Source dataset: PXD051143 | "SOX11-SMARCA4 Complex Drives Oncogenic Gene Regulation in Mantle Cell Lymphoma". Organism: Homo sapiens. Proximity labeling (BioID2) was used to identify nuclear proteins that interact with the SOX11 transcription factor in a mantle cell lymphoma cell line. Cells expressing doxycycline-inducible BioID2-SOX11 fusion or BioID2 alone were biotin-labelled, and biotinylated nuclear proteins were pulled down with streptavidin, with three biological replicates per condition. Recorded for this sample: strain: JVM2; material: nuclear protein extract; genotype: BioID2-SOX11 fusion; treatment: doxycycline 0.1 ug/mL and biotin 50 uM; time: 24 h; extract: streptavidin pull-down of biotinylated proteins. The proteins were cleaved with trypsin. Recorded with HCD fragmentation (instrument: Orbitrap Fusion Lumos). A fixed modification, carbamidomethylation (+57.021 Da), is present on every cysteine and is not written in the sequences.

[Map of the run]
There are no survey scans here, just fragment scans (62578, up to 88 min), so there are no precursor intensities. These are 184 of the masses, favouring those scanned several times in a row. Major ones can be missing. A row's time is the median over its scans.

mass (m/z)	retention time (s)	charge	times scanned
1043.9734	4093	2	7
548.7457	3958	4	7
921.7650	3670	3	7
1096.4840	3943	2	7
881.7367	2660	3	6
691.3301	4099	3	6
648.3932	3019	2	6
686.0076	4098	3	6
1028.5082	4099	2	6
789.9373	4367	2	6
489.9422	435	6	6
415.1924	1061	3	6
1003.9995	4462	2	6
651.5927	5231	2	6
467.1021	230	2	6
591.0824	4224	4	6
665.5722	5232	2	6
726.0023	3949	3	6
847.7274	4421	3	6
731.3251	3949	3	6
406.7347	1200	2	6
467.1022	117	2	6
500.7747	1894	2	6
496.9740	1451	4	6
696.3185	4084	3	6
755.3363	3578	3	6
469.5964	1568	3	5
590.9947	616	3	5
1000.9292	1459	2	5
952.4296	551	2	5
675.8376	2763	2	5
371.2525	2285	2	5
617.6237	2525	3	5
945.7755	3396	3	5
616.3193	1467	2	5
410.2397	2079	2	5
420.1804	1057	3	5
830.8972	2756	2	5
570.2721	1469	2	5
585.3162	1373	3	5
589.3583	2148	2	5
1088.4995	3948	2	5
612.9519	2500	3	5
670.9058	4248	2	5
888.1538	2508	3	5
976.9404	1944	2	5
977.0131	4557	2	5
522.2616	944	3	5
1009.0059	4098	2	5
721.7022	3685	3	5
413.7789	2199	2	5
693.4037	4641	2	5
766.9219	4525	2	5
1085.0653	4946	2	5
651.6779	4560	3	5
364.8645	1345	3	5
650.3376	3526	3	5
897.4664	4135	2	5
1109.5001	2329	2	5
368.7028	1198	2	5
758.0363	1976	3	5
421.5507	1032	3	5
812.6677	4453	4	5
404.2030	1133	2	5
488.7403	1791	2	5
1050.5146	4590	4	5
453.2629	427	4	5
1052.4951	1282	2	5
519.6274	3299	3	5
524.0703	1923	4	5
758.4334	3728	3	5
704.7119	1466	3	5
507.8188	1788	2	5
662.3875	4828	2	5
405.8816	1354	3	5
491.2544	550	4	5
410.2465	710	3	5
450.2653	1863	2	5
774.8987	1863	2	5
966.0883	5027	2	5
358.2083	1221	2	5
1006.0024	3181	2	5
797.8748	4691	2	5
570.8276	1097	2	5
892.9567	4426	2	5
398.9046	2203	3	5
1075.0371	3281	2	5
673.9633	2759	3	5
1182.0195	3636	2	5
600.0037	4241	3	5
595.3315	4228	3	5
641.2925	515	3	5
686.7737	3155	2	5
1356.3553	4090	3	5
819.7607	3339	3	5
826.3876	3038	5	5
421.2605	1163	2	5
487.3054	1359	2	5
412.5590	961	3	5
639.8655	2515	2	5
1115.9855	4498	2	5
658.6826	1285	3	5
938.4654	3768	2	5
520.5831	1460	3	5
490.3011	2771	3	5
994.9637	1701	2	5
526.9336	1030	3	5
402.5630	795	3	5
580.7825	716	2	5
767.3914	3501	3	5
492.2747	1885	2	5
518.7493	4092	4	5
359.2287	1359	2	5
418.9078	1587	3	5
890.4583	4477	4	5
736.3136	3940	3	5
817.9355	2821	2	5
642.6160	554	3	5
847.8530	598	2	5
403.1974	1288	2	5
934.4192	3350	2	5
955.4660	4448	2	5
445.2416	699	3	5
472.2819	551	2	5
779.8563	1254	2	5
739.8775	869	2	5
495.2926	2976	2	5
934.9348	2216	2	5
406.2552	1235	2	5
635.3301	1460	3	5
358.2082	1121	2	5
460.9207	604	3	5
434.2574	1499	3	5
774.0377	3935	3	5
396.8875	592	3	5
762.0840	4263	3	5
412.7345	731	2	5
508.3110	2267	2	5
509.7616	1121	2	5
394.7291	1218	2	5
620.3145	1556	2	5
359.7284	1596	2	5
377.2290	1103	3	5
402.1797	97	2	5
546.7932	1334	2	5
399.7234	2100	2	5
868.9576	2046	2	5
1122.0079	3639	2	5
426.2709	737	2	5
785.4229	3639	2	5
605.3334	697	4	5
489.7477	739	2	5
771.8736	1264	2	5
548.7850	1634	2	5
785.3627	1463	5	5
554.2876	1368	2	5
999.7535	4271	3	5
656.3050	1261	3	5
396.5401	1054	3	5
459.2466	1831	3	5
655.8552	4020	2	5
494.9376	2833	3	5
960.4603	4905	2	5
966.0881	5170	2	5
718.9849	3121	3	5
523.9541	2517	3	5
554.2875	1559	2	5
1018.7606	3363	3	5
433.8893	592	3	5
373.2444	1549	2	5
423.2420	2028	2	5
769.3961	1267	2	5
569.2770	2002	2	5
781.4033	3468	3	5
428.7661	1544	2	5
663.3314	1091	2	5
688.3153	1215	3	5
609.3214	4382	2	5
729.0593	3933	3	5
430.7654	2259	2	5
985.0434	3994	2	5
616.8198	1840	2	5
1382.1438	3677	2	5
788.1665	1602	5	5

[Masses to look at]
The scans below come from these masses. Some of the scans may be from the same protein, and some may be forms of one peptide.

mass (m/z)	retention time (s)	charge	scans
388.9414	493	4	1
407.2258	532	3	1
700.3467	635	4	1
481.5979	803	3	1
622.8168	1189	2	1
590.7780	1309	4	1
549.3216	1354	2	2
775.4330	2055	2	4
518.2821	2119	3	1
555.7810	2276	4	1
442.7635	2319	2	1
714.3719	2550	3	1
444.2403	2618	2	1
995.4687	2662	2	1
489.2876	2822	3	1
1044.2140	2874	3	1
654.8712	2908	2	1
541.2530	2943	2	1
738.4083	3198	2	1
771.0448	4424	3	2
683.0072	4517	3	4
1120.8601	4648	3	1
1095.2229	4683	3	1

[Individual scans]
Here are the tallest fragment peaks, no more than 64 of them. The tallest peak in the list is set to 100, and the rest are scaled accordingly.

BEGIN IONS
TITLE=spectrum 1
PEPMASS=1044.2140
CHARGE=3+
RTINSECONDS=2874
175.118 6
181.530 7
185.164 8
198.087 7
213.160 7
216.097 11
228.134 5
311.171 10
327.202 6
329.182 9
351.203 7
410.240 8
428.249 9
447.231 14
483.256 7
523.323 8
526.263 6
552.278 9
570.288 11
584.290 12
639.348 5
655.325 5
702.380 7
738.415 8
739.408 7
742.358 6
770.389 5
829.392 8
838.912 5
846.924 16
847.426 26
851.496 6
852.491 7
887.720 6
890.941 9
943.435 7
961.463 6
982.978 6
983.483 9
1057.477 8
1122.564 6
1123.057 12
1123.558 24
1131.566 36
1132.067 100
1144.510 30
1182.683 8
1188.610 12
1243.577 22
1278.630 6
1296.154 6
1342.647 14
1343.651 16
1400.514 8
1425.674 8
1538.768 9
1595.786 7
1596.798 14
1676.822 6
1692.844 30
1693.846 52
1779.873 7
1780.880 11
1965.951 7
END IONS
Peak identities:
* 175.118 = y1 +R
* 447.231 = y4 +GSQ
* 584.290 = y5 +H
* 655.325 = y6 +A
* 742.358 = y7 +S
* 829.392 = y8 +S
* 943.435 = y9 +N
* 1057.477 = y10 +N
* 1144.510 = y11 +S
* 1243.577 = y12 +V
* 1342.647 = y13 +V
* 1538.768 = y15 +PV
* 1595.786 = y16 +G
* 1692.844 = y17 +P
* 846.924 = y17²⁺
* 1779.873 = y18 +S
* 982.978 = y20²⁺ +GQ
* 1131.566 = y23²⁺ +PSL
* 213.160 = b2 +LV
* 327.202 = b3 +N
* 428.249 = b4 +T
* 1122.564 = y23-H2O²⁺
* 1123.057 = y23-NH3²⁺
* 410.240 = b4-H2O
* 523.323 = b5-H2O
* 738.415 = b7-H2O
* 851.496 = b8-H2O
* 852.491 = b8-NH3
* 185.164 = a2
* 198.087 = NT-H2O internal
* 216.097 = NT internal
* 228.134 = LN internal
* 311.171 = NTL-H2O internal
* 329.182 = NTL internal
* 351.203 = PGPV internal
* 483.256 = PSLGQ internal
* 570.288 = PSLGQS internal
* 847.426 = y17²⁺ M+1
* 983.483 = y20²⁺ M+1
* 1123.558 = y23-NH3²⁺ M+1
* 1343.651 = y13 M+1
* 1693.846 = y17 M+1
* 1780.880 = y18 M+1
Leading candidate: LVNTLNTIPSLGQSPGPVVVSNNSSAHGSQR - 0.99

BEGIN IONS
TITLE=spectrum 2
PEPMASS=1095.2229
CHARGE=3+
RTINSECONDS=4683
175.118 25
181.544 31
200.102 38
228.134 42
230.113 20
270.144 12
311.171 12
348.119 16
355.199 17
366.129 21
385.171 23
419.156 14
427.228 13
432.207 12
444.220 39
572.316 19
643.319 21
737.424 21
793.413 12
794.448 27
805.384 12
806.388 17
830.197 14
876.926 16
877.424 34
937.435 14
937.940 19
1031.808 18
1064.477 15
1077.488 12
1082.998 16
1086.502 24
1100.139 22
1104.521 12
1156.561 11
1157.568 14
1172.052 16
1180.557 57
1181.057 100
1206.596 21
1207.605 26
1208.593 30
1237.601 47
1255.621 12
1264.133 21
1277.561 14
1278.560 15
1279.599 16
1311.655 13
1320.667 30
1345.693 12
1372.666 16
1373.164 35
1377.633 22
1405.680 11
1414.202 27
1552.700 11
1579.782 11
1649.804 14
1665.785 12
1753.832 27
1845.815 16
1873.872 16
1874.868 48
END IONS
Peak identities: nothing assigned
Leading candidate: unknown

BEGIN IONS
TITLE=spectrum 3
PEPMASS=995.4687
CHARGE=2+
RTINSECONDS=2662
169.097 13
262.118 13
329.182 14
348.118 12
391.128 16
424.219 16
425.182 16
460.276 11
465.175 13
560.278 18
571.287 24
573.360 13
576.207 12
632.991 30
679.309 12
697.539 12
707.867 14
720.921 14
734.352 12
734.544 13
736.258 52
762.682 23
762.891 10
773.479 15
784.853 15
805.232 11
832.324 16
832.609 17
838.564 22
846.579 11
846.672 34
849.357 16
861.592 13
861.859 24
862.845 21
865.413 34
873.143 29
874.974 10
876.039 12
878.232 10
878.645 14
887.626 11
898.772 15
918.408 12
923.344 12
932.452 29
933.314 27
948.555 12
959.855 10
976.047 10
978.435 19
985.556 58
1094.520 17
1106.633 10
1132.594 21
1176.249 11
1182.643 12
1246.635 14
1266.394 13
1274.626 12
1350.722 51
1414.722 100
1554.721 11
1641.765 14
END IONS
Peak identities:
* 460.276 = y4
* 573.360 = y5 +L
* 773.479 = y7 +SI
* 985.556 = y9 +PD
* 1132.594 = y10 +M[Oxidation]
* 1246.635 = y11 +N
* 1414.722 = y13 +PA
* 707.867 = y13²⁺
* 576.207 = b5
* 329.182 = y3-H2O
* 1182.643 = y11-CH4SO
* 1350.722 = y13-CH4SO
* 762.891 = y14-H2O²⁺
* 391.128 = QM[Oxidation]D internal
Leading candidate: GQM[Oxidation]DQPANM[Oxidation]PDSILLEAK - 0.90

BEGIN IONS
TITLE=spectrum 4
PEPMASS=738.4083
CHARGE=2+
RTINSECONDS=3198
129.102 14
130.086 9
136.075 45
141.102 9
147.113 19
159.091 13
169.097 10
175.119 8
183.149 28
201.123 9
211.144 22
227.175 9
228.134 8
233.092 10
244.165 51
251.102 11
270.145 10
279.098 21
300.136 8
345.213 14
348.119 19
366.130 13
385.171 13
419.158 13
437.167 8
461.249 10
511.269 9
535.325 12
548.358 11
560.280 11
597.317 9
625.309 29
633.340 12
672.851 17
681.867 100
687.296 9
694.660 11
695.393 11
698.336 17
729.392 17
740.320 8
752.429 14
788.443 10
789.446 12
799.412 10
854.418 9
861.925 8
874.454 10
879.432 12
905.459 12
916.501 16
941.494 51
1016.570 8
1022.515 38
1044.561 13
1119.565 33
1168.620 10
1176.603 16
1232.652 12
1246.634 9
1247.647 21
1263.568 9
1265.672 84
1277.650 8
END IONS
Peak identities:
* 147.113 = y1 +K
* 244.165 = y2 +P
* 941.494 = y9
* 1168.620 = y12 +GGI
* 1265.672 = y13 +P
* 633.340 = y13²⁺
* 681.867 = y14²⁺ +P
* 211.144 = b2 +LP
* 535.325 = b6
* 1232.652 = b13
* 129.102 = y1-H2O
* 130.086 = y1-NH3
* 183.149 = a2
* 201.123 = LS internal
* 228.134 = GGI internal
Leading candidate: LPPGGIPGIDLSDPK - 0.65 / LPPGGLPGIDLSDPK - 0.25

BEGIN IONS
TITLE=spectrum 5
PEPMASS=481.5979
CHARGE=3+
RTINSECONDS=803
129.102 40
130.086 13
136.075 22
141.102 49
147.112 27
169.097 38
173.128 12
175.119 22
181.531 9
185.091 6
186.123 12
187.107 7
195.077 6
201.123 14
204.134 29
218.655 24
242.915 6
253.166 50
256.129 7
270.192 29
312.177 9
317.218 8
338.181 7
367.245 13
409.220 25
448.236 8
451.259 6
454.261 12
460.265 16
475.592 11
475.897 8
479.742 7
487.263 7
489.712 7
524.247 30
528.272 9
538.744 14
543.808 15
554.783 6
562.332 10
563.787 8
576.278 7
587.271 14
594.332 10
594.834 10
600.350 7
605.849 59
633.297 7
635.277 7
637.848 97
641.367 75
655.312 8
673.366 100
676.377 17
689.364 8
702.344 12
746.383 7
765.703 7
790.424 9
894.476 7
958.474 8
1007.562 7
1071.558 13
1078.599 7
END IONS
Peak identities:
* 147.112 = y1 +K
* 204.134 = y2 +G
* 317.218 = y3 +L
* 746.383 = y7
* 487.263 = y9²⁺ +AR
* 543.808 = y10²⁺ +I
* 594.332 = y11²⁺ +T
* 637.848 = y12²⁺ +S
* 673.366 = y13²⁺ +A
* 169.097 = b2 +PA
* 256.129 = b3 +S
* 528.272 = b10²⁺
* 563.787 = b11²⁺ +A
* 129.102 = y1-H2O
* 130.086 = y1-NH3
* 186.123 = y2-H2O
* 187.107 = y2-NH3
* 562.332 = y11-CH4SO²⁺
* 605.849 = y12-CH4SO²⁺
* 641.367 = y13-CH4SO²⁺
* 554.783 = b11-H2O²⁺
* 141.102 = a2
* 460.265 = precursor-CH4SO³⁺
* 475.592 = precursor-H2O³⁺
* 594.834 = y11²⁺ M+1
Leading candidate: PASTIARPNM[Oxidation]ALGK - 0.98

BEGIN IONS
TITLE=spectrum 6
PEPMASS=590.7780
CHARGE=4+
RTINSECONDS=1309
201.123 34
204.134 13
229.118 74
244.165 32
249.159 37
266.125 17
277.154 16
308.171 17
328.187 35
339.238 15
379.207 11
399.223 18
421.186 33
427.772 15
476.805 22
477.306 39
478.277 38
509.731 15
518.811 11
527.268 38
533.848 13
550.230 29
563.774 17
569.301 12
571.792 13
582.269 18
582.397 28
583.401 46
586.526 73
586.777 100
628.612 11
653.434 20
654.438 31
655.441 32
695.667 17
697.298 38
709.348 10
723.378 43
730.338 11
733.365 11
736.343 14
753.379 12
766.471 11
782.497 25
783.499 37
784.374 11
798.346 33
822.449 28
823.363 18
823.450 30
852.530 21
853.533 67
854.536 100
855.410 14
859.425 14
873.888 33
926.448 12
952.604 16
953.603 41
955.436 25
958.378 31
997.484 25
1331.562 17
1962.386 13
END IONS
Peak identities:
* 204.134 = y2 +GK
* 421.186 = y4 +GC
* 550.230 = y5 +E
* 697.298 = y6 +F
* 798.346 = y7 +T
* 958.378 = y8 +C
* 266.125 = b2 +HQ
* 379.207 = b3 +L
* 478.277 = b4 +V
* 308.171 = b5²⁺ +H
* 586.526 = precursor-NH3⁴⁺
* 586.777 = precursor-NH3⁴⁺ M+1
Leading candidate: HQLVHTGEKPFQCTFEGCGK - 0.99
Probable co-eluting peptide: DLVAQAPLKPK (2+, m/z 590.36): b2 229.118, y2 244.165, b3 328.187, b4 399.223, y5 582.397, y6 653.434, y8 852.530

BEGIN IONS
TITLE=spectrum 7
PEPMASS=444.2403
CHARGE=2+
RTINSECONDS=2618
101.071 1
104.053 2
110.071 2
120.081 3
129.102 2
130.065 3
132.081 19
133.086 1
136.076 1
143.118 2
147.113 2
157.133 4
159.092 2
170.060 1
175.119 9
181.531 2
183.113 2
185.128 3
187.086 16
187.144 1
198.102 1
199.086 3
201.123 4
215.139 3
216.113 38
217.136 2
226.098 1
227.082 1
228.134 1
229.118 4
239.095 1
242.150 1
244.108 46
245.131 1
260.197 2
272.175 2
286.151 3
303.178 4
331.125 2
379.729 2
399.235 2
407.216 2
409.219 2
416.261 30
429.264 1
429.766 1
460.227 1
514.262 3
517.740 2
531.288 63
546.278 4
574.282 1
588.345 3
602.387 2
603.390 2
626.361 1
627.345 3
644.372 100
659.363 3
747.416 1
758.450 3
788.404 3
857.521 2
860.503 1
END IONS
Peak identities:
* 175.119 = y1 +R
* 303.178 = y2 +Q
* 416.261 = y3 +L
* 531.288 = y4 +D
* 644.372 = y5 +I
* 244.108 = b2 +GW
* 286.151 = y2-NH3
* 399.235 = y3-NH3
* 514.262 = y4-NH3
* 626.361 = y5-H2O
* 627.345 = y5-NH3
* 407.216 = y6-NH3²⁺
* 226.098 = b2-H2O
* 216.113 = a2
* 201.123 = ID-CO internal
* 229.118 = ID internal
* 242.150 = LQ internal
* 101.071 = imm(Q)
* 159.092 = imm(W)
Leading candidate: GWIDLQR - 0.99

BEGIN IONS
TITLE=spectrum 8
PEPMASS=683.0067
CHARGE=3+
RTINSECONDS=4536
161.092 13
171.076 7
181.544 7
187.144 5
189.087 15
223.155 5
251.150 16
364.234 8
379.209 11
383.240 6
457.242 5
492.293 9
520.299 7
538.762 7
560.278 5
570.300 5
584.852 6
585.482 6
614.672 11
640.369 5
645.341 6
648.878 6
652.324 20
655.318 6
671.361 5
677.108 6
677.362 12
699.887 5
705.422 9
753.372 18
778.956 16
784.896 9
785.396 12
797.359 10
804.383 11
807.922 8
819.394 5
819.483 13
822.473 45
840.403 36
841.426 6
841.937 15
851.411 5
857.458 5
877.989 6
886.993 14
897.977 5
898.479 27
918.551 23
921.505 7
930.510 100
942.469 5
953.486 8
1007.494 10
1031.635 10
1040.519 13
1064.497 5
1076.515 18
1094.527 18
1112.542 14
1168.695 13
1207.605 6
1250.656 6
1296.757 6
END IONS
Peak identities:
* 379.209 = y3 +FGR
* 492.293 = y4 +L
* 652.324 = y5 +C
* 753.372 = y6 +T
* 840.403 = y7 +S
* 953.486 = y8 +L
* 1040.519 = y9 +S
* 1250.656 = y11 +PL
* 797.359 = b8
* 1007.494 = b10 +PL
* 1094.527 = b11 +S
* 1207.605 = b12 +L
* 1076.515 = b11-H2O
* 538.762 = b11-H2O²⁺
Leading candidate: SGVDGPHFPLSLSTCLFGR - 0.90
Probable co-eluting peptide: STSESFIQHIVSLVHHVK (3+, m/z 683.37): b2 189.087, y3 383.240, y4 520.299, y7 819.483, y8 918.551, y9 1031.635, y10 1168.695, y11 1296.757

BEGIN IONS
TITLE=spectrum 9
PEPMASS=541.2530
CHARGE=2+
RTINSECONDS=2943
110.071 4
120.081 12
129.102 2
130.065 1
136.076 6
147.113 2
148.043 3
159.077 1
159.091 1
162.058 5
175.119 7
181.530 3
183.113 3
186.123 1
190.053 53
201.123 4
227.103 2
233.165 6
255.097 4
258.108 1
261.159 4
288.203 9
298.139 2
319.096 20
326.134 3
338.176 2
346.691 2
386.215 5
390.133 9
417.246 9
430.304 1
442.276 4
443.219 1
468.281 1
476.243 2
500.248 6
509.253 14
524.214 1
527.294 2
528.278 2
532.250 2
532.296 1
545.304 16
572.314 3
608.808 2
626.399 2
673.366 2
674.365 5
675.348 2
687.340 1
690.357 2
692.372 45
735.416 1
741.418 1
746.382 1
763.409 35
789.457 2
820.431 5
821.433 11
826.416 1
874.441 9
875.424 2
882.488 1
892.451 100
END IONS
Peak identities:
* 175.119 = y1 +R
* 288.203 = y2 +L
* 417.246 = y3 +E
* 545.304 = y4 +Q
* 692.372 = y5 +F
* 346.691 = y5²⁺
* 763.409 = y6 +A
* 892.451 = y7 +E
* 190.053 = b1 +[Acetyl]-M[Oxidation]
* 319.096 = b2 +E
* 390.133 = b3 +A
* 527.294 = y4-H2O
* 528.278 = y4-NH3
* 674.365 = y5-H2O
* 675.348 = y5-NH3
* 338.176 = y5-NH3²⁺
* 746.382 = y6-NH3
* 874.441 = y7-H2O
* 875.424 = y7-NH3
* 255.097 = b2-CH4SO
* 326.134 = b3-CH4SO
* 162.058 = a1
* 509.253 = precursor-CH4SO²⁺
* 532.250 = precursor-H2O²⁺
* 258.108 = QE internal
* 120.081 = imm(F)
Leading candidate: [Acetyl]-M[Oxidation]EAFQELR - 0.99

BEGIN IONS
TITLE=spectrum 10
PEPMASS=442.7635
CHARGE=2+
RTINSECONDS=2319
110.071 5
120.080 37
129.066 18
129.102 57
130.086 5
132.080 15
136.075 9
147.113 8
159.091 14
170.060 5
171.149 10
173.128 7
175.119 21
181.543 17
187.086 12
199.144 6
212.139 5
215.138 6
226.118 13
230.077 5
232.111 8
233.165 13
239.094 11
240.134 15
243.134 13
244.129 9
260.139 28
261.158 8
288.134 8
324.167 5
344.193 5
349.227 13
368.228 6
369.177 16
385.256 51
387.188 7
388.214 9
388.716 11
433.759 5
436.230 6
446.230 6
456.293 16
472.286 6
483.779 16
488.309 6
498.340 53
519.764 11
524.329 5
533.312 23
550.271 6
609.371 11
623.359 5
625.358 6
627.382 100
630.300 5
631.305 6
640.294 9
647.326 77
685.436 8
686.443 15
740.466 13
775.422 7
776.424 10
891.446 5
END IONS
Peak identities:
* 175.119 = y1 +R
* 385.256 = y3 +PL
* 498.340 = y4 +I
* 627.382 = y5 +E
* 740.466 = y6 +I
* 387.188 = b4
* 368.228 = y3-NH3
* 609.371 = y5-H2O
* 240.134 = b3-H2O
* 369.177 = b4-H2O
* 433.759 = precursor-H2O²⁺
Leading candidate: GSIEIPLR - 0.99
Probable co-eluting peptide: TWFDKPNFNR (3+, m/z 442.22): b2 288.134, y3 436.230, y4 550.271, y5 647.326, y6 775.422

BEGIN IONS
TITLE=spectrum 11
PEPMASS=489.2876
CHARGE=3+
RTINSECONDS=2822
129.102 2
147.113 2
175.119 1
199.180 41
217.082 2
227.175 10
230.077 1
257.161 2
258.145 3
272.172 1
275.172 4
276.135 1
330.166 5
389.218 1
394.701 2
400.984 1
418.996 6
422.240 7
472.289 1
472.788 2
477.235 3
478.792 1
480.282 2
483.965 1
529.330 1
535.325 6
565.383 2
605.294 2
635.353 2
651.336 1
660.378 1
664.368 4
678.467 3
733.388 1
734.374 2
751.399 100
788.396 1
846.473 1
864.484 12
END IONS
Peak identities:
* 147.113 = y1 +K
* 651.336 = y5
* 788.396 = y6 +H
* 394.701 = y6²⁺
* 565.383 = b5
* 678.467 = b6 +I
* 472.788 = b8²⁺ +HE
* 529.330 = b9²⁺ +L
* 660.378 = b11²⁺ +FD
* 129.102 = y1-H2O
* 175.119 = b3-H2O²⁺
Leading candidate: RPLVVIHELFDK - 0.90
Probable co-eluting peptide: LISELFQK (2+, m/z 489.29): b2 227.175, y2 275.172, y3 422.240, y4 535.325, y5 664.368, y6 751.399, y7 864.484

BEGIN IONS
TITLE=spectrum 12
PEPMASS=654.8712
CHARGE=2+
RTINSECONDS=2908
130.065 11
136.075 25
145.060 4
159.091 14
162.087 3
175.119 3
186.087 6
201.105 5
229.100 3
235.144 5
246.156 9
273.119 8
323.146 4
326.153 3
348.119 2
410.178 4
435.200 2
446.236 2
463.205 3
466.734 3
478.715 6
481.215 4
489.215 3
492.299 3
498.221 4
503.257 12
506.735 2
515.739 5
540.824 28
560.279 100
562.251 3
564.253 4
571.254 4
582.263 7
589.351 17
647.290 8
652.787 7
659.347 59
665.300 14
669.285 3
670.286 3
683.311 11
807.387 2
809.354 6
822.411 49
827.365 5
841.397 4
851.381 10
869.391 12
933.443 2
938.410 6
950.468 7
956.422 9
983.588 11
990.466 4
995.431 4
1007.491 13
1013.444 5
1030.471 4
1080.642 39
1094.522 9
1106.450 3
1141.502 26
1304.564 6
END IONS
Peak identities:
* 175.119 = y1 +R
* 983.588 = y9
* 492.299 = y9²⁺
* 1080.642 = y10 +P
* 540.824 = y10²⁺
* 589.351 = y11²⁺ +P
* 229.100 = b2 +MP
* 326.153 = b3 +P
* 201.105 = a2
Leading candidate: MPPPTILSTVPR - 0.90
Probable co-eluting peptide: NAHSATTWSGQYVGGAEAR (3+, m/z 654.97): b2 186.087, y2 246.156, b3 323.146, b4 410.178, y4 446.236, b5 481.215, y5 503.257, y6 560.279, b6 582.263, y7 659.347, b7 683.311, y8 822.411, b8 869.391, y9 950.468, b9 956.422, y10 1007.491, b10 1013.444, y11 1094.522, b11 1141.502, b12 1304.564

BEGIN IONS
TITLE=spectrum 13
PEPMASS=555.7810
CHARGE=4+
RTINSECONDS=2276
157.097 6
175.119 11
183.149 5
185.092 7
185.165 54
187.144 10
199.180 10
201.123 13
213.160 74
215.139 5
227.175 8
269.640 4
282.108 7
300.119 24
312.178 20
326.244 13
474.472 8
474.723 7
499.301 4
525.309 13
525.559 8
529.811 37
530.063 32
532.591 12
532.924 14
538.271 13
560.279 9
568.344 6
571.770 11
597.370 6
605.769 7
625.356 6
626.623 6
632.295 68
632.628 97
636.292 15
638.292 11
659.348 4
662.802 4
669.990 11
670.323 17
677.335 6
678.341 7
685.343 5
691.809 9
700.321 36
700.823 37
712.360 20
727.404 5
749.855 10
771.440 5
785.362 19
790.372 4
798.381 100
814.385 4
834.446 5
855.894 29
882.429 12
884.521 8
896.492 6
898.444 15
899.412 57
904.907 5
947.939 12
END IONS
Peak identities:
* 175.119 = y1 +R
* 312.178 = y2 +H
* 538.271 = y4 +PE
* 269.640 = y4²⁺
* 685.343 = y5 +F
* 814.385 = y6 +E
* 571.770 = y9²⁺ +GRD
* 636.292 = y10²⁺ +E
* 700.321 = y11²⁺ +Q
* 749.855 = y12²⁺ +V
* 798.381 = y13²⁺ +P
* 532.591 = y13³⁺
* 855.894 = y14²⁺ +D
* 899.412 = y15²⁺ +S
* 947.939 = y16²⁺ +P
* 632.295 = y16³⁺
* 474.472 = y16⁴⁺
* 669.990 = y17³⁺ +L
* 213.160 = b2 +VL
* 326.244 = b3 +L
* 625.356 = b6 +PSD
* 691.809 = y11-NH3²⁺
* 185.165 = a2
* 157.097 = PS-CO internal
* 185.092 = PS internal
* 199.180 = LL-CO internal
* 227.175 = LL internal
* 282.108 = PSD-H2O internal
* 300.119 = PSD internal
* 474.723 = y16⁴⁺ M+1
* 532.924 = y13³⁺ M+1
* 632.628 = y16³⁺ M+1
* 670.323 = y17³⁺ M+1
* 700.823 = y11²⁺ M+1
Leading candidate: VLLPSDPVQEGRDEFPEHR - 0.99

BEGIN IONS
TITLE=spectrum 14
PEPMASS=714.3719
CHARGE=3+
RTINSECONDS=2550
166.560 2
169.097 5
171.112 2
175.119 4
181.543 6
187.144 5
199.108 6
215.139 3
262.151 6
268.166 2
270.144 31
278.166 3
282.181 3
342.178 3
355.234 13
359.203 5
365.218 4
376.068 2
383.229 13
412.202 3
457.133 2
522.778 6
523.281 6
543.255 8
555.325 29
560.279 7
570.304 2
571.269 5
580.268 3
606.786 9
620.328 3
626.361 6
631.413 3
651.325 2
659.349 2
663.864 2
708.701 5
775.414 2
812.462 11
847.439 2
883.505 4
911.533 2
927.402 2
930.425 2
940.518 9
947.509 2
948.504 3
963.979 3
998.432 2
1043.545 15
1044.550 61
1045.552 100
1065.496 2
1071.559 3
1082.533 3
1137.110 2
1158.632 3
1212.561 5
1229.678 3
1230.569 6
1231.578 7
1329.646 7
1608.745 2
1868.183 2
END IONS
Peak identities:
* 175.119 = y1 +R
* 262.151 = y2 +S
* 359.203 = y3 +P
* 555.325 = y5 +PV
* 278.166 = y5²⁺
* 626.361 = y6 +A
* 812.462 = y8 +VS
* 911.533 = y9 +V
* 963.979 = y20²⁺
* 215.139 = b2 +TL
* 930.425 = b9
* 580.268 = b12²⁺ +AAS
* 1230.569 = b13 +A
* 1329.646 = b14 +V
* 342.178 = y3-NH3
* 775.414 = y16-NH3²⁺
* 571.269 = b12-H2O²⁺
* 1212.561 = b13-H2O
* 606.786 = b13-H2O²⁺
* 187.144 = a2
* 708.701 = precursor-NH3³⁺
* 268.166 = APV internal
* 365.218 = APVP internal
* 1231.578 = b13 M+1
Leading candidate: TLDSASAHFAASAVVSAPVPSR - 0.90

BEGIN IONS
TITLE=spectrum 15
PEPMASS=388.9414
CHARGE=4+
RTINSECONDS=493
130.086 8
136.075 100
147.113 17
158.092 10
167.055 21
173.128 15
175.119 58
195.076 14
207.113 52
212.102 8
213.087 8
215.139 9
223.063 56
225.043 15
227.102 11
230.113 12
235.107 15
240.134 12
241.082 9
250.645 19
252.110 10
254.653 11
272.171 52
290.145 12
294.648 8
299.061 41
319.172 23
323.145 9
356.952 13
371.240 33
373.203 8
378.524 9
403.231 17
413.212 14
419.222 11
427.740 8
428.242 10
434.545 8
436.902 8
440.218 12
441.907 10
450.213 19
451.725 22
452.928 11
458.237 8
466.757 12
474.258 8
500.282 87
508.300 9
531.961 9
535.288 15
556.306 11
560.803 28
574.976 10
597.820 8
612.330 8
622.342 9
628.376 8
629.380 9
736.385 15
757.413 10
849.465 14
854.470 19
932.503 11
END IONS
Peak identities:
* 175.119 = y1 +R
* 272.171 = y2 +P
* 371.240 = y3 +V
* 508.300 = y4 +H
* 254.653 = y4²⁺
* 622.342 = y5 +N
* 736.385 = y6 +N
* 849.465 = y7 +I
* 378.524 = y9³⁺ +HM[Oxidation]
* 440.218 = y11³⁺ +AN
* 235.107 = b2 +AY
* 158.092 = y1-NH3
* 932.503 = y8-CH4SO
* 207.113 = a2
* 323.145 = ANH internal
* 136.075 = imm(Y)
Leading candidate: AYANHM[Oxidation]INNHVPR - 0.99
Probable co-eluting peptide: VTQEEIKKEPEKPIDR (5+, m/z 388.62): y2 290.145, y3 403.231, y4 500.282, y5 628.376, y7 854.470

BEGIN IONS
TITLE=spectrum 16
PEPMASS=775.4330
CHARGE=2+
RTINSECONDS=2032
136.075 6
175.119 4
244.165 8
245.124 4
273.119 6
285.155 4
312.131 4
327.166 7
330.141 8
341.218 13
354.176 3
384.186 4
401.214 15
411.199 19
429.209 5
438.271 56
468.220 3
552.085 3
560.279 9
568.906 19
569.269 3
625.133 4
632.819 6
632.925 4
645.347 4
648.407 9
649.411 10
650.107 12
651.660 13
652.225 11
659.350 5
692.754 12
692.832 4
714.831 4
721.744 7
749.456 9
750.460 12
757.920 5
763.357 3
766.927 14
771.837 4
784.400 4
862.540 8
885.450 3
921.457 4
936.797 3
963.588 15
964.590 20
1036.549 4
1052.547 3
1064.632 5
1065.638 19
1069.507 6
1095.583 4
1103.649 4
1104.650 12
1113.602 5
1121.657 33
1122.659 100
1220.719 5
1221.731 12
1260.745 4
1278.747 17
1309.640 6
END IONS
Peak identities:
* 244.165 = y2 +PK
* 341.218 = y3 +P
* 438.271 = y4 +P
* 648.407 = y6 +PL
* 749.456 = y7 +T
* 862.540 = y8 +L
* 963.588 = y9 +T
* 1064.632 = y10 +T
* 1121.657 = y11 +G
* 1220.719 = y12 +V
* 273.119 = b4
* 330.141 = b5 +G
* 429.209 = b6 +V
* 1103.649 = y11-H2O
* 312.131 = b5-H2O
* 411.199 = b6-H2O
* 468.220 = b7-H2O
* 569.269 = b8-H2O
* 245.124 = a4
* 401.214 = a6
* 285.155 = GAGV internal
Leading candidate: GSGAGVGTTLTPLPPPK - 0.99

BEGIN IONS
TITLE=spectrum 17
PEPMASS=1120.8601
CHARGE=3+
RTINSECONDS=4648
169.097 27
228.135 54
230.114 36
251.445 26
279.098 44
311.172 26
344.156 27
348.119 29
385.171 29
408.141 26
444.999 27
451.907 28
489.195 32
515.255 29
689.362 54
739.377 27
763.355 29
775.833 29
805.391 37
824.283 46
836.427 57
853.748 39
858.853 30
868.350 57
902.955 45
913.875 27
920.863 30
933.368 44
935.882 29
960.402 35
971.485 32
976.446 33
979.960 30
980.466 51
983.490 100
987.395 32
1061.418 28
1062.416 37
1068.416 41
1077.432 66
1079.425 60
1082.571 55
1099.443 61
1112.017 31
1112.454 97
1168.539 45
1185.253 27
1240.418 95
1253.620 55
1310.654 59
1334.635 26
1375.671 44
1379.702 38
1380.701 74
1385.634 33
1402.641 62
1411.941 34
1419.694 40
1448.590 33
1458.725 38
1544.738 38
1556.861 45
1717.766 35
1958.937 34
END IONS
Peak identities:
* 689.362 = y7
* 836.427 = y8 +F
* 983.490 = y9 +F
* 1082.571 = y10 +V
* 1253.620 = y12 +GN
* 1310.654 = y13 +G
* 1544.738 = y15 +SF
* 1958.937 = y19
* 979.960 = y19²⁺
* 1079.425 = b10
* 1402.641 = b13 +PLL
* 933.368 = b9-NH3
* 1061.418 = b10-H2O
* 1062.416 = b10-NH3
* 1385.634 = b13-NH3
* 980.466 = y19²⁺ M+1
Leading candidate: QFQGTDSGEEPLLPTSESFGGNVFFSAQNAAK - 0.90

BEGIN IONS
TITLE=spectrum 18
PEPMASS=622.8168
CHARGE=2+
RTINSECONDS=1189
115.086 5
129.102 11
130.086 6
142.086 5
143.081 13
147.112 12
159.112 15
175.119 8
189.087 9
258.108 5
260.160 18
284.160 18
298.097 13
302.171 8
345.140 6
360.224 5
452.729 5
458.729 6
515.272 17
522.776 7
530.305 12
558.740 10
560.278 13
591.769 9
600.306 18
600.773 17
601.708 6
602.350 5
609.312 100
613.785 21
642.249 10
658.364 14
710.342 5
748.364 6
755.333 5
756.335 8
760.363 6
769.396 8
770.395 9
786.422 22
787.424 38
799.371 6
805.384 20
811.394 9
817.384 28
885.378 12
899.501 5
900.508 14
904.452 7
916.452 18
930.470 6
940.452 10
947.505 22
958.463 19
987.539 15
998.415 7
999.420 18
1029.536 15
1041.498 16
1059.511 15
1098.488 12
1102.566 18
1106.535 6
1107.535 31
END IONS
Peak identities:
* 175.119 = y1 +R
* 530.305 = y4 +NLQ
* 658.364 = y5 +Q
* 786.422 = y6 +Q
* 899.501 = y7 +L
* 143.081 = b2 +AA
* 258.108 = b3 +D
* 345.140 = b4 +S
* 769.396 = y6-NH3
* 115.086 = a2
* 770.395 = y6-NH3 M+1
* 787.424 = y6 M+1
* 900.508 = y7 M+1
Leading candidate: AADSLQQNLQR as its M+1 isotope - 0.35 / AADSLQ[Deamidated]QNLQR - 0.05

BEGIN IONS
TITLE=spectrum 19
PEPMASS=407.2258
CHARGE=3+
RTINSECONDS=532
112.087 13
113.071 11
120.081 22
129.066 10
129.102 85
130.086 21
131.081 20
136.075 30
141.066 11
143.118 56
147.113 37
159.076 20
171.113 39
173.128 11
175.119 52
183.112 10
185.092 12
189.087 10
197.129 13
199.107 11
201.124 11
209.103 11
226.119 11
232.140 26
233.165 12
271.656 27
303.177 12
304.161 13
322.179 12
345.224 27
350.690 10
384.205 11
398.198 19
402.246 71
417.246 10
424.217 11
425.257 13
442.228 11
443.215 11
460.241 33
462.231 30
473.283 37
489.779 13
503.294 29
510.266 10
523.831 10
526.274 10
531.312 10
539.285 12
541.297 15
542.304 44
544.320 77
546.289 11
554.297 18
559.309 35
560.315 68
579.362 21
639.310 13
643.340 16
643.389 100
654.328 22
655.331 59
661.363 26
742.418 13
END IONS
Peak identities:
* 175.119 = y1 +R
* 232.140 = y2 +G
* 345.224 = y3 +L
* 402.246 = y4 +G
* 503.294 = y5 +T
* 560.315 = y6 +G
* 661.363 = y7 +T
* 546.289 = y11²⁺
* 460.241 = b4
* 559.309 = b5 +V
* 542.304 = y6-H2O
* 271.656 = y6-H2O²⁺
* 322.179 = y7-H2O²⁺
* 742.418 = y8-H2O
* 442.228 = b4-H2O
* 443.215 = b4-NH3
* 541.297 = b5-H2O
* 531.312 = a5
* 112.087 = imm(R-NH3)
Leading candidate: KTTEVTGTGLGR - 0.99

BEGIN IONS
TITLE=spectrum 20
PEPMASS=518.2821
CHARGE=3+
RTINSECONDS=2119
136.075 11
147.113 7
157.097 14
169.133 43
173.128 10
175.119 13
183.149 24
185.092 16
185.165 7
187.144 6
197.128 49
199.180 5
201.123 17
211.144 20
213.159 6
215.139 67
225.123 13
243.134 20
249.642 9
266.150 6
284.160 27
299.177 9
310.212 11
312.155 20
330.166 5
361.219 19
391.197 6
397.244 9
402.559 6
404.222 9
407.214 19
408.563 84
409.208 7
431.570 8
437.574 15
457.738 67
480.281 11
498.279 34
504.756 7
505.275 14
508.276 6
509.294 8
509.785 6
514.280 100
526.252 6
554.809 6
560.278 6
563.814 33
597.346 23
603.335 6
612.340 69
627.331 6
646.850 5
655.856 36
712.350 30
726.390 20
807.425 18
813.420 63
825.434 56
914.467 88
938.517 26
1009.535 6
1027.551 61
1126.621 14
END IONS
Peak identities:
* 175.119 = y1 +R
* 361.219 = y3 +SV
* 498.279 = y4 +H
* 249.642 = y4²⁺
* 597.346 = y5 +V
* 299.177 = y5²⁺
* 726.390 = y6 +E
* 813.420 = y7 +S
* 407.214 = y7²⁺
* 914.467 = y8 +T
* 457.738 = y8²⁺
* 1027.551 = y9 +L
* 514.280 = y9²⁺
* 1126.621 = y10 +V
* 563.814 = y10²⁺
* 612.340 = y11²⁺ +P
* 408.563 = y11³⁺
* 655.856 = y12²⁺ +S
* 437.574 = y12³⁺
* 243.134 = b2 +EL
* 330.166 = b3 +S
* 1009.535 = y9-H2O
* 505.275 = y9-H2O²⁺
* 554.809 = y10-H2O²⁺
* 603.335 = y11-H2O²⁺
* 646.850 = y12-H2O²⁺
* 225.123 = b2-H2O
* 312.155 = b3-H2O
* 409.208 = b4-H2O
* 508.276 = b5-H2O
* 215.139 = a2
* 157.097 = SP-CO internal
* 169.133 = PV-CO internal
* 173.128 = LS-CO internal
* 185.092 = SP internal
* 185.165 = VL-CO internal
* 197.128 = PV internal
* 201.123 = LS internal
* 213.159 = VL internal
* 266.150 = SPV-H2O internal
* 284.160 = SPV internal
* 310.212 = PVL internal
* 397.244 = LSPV internal
* 627.331 = PVLTSE internal
Leading candidate: ELSPVLTSEVHSVR - 0.99

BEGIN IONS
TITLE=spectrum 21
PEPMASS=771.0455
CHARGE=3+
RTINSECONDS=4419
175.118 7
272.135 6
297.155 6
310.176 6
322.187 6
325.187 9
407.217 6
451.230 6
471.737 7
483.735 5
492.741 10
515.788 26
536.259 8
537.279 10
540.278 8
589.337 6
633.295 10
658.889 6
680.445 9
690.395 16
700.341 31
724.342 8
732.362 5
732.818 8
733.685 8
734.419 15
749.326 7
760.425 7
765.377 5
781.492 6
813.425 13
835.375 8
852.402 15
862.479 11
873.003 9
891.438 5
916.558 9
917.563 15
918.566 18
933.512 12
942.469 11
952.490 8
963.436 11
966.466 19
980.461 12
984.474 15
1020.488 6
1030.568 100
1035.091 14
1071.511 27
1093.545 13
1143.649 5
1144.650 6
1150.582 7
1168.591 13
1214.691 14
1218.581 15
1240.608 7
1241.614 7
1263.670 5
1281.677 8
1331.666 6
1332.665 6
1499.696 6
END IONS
Peak identities:
* 310.176 = y2 +YK
* 724.342 = y5 +YNH
* 852.402 = y6 +Q
* 980.461 = y7 +Q
* 1093.545 = y8 +L
* 1240.608 = y9 +F
* 1020.488 = y16²⁺
* 272.135 = b2 +RD
* 537.279 = b5 +PPA
* 700.341 = b6 +Y
* 813.425 = b7 +I
* 407.217 = b7²⁺
* 942.469 = b8 +E
* 471.737 = b8²⁺
* 1071.511 = b9 +E
* 536.259 = b9²⁺
* 1218.581 = b10 +F
* 1331.666 = b11 +L
* 835.375 = y6-NH3
* 963.436 = y7-NH3
* 1241.614 = y9 M+1
* 1332.665 = b11 M+1
Leading candidate: RDPPAYIEEFLQQYNHYK - 0.99

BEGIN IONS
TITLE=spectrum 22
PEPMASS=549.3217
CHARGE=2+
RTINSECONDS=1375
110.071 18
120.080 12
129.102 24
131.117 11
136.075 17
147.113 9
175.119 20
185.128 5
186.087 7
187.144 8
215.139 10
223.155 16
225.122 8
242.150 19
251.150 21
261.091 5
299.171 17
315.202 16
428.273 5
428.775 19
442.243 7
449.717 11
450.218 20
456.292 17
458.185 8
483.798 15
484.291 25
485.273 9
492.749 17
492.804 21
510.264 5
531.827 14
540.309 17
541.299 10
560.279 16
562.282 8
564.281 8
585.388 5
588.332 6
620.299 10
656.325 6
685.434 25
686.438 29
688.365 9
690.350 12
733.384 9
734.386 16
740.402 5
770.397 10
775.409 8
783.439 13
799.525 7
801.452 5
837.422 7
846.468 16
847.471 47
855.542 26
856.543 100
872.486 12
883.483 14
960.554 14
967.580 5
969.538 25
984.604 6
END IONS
Peak identities:
* 147.113 = y1 +K
* 315.202 = y3 +PA
* 541.299 = y5 +PE
* 688.365 = y6 +F
* 801.452 = y7 +L
* 872.486 = y8 +A
* 969.538 = y9 +P
* 485.273 = y9²⁺
* 783.439 = b7
* 129.102 = y1-H2O
* 540.309 = precursor-H2O²⁺
* 120.080 = imm(F)
Leading candidate: KPALFPEPAK - 0.90

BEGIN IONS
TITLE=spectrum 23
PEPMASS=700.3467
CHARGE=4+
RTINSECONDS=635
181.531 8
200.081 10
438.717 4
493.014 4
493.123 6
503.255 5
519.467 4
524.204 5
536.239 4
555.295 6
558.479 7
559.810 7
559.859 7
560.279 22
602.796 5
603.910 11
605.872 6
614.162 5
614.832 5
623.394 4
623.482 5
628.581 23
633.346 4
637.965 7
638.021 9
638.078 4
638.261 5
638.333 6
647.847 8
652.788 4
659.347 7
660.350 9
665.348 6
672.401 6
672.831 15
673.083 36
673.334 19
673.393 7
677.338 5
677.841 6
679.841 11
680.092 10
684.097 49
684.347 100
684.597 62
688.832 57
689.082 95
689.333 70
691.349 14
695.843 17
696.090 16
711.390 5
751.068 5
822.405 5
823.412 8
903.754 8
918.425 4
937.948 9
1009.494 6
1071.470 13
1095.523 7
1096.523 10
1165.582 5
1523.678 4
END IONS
Peak identities: nothing assigned
Leading candidate: no confident match

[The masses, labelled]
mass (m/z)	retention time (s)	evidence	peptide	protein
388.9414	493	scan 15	AYANHM[Oxidation]INNHVPR	POGZ
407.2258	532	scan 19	KTTEVTGTGLGR	AHCTF1
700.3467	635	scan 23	no label	-
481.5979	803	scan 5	PASTIARPNM[Oxidation]ALGK	KNOP1
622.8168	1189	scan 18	AADSLQQNLQR as its M+1 isotope (only a guess)	KNOP1, if the peptide is right
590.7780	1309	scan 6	HQLVHTGEKPFQCTFEGCGK	YY1 (or a close relative)
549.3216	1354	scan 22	KPALFPEPAK	CHAMP1
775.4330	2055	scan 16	GSGAGVGTTLTPLPPPK	INO80E
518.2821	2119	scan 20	ELSPVLTSEVHSVR	INTS13
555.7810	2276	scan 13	VLLPSDPVQEGRDEFPEHR	NSD1
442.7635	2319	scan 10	GSIEIPLR	CTR9
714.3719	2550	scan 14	TLDSASAHFAASAVVSAPVPSR	EPC2
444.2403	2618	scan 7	GWIDLQR	CBFB
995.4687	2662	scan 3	GQM[Oxidation]DQPANM[Oxidation]PDSILLEAK	POGZ
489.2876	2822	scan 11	RPLVVIHELFDK	HIRA
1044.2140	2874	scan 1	LVNTLNTIPSLGQSPGPVVVSNNSSAHGSQR	POGZ
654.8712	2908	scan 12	MPPPTILSTVPR	INO80E
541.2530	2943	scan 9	[Acetyl]-M[Oxidation]EAFQELR	CHAMP1
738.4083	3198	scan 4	LPPGGIPGIDLSDPK (I or L uncertain)	YY1 (or a close relative)
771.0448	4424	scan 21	RDPPAYIEEFLQQYNHYK	SDAD1
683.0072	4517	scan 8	SGVDGPHFPLSLSTCLFGR	MKI67
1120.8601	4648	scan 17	QFQGTDSGEEPLLPTSESFGGNVFFSAQNAAK	MKI67
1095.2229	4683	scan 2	no label	-

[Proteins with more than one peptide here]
- Scans 1, 3 and 15: 3 peptides of Pogo transposable element with ZNF domain (POGZ, Q7Z3K3). These scans cover residues 320-350, 785-797 and 1178-1195 of its 1410 residues.
- Scans 4 and 6: 2 peptides of Transcriptional repressor protein YY1 (YY1, P25490). These scans cover residues 260-274 and 343-362 of its 414 residues. Each could also come from a close relative.
- Scans 8 and 17: 2 peptides of Proliferation marker protein Ki-67 (MKI67, P46013). These scans cover residues 13-31 and 787-818 of its 3256 residues.
- Scans 9 and 22: 2 peptides of Chromosome alignment-maintaining phosphoprotein 1 (CHAMP1, Q96JM3). These scans cover residues 1-8 and 527-536 of its 812 residues.
- Scans 12 and 16: 2 peptides of INO80 complex subunit E (INO80E, Q8NBZ0). These scans cover residues 191-219 of its 244 residues.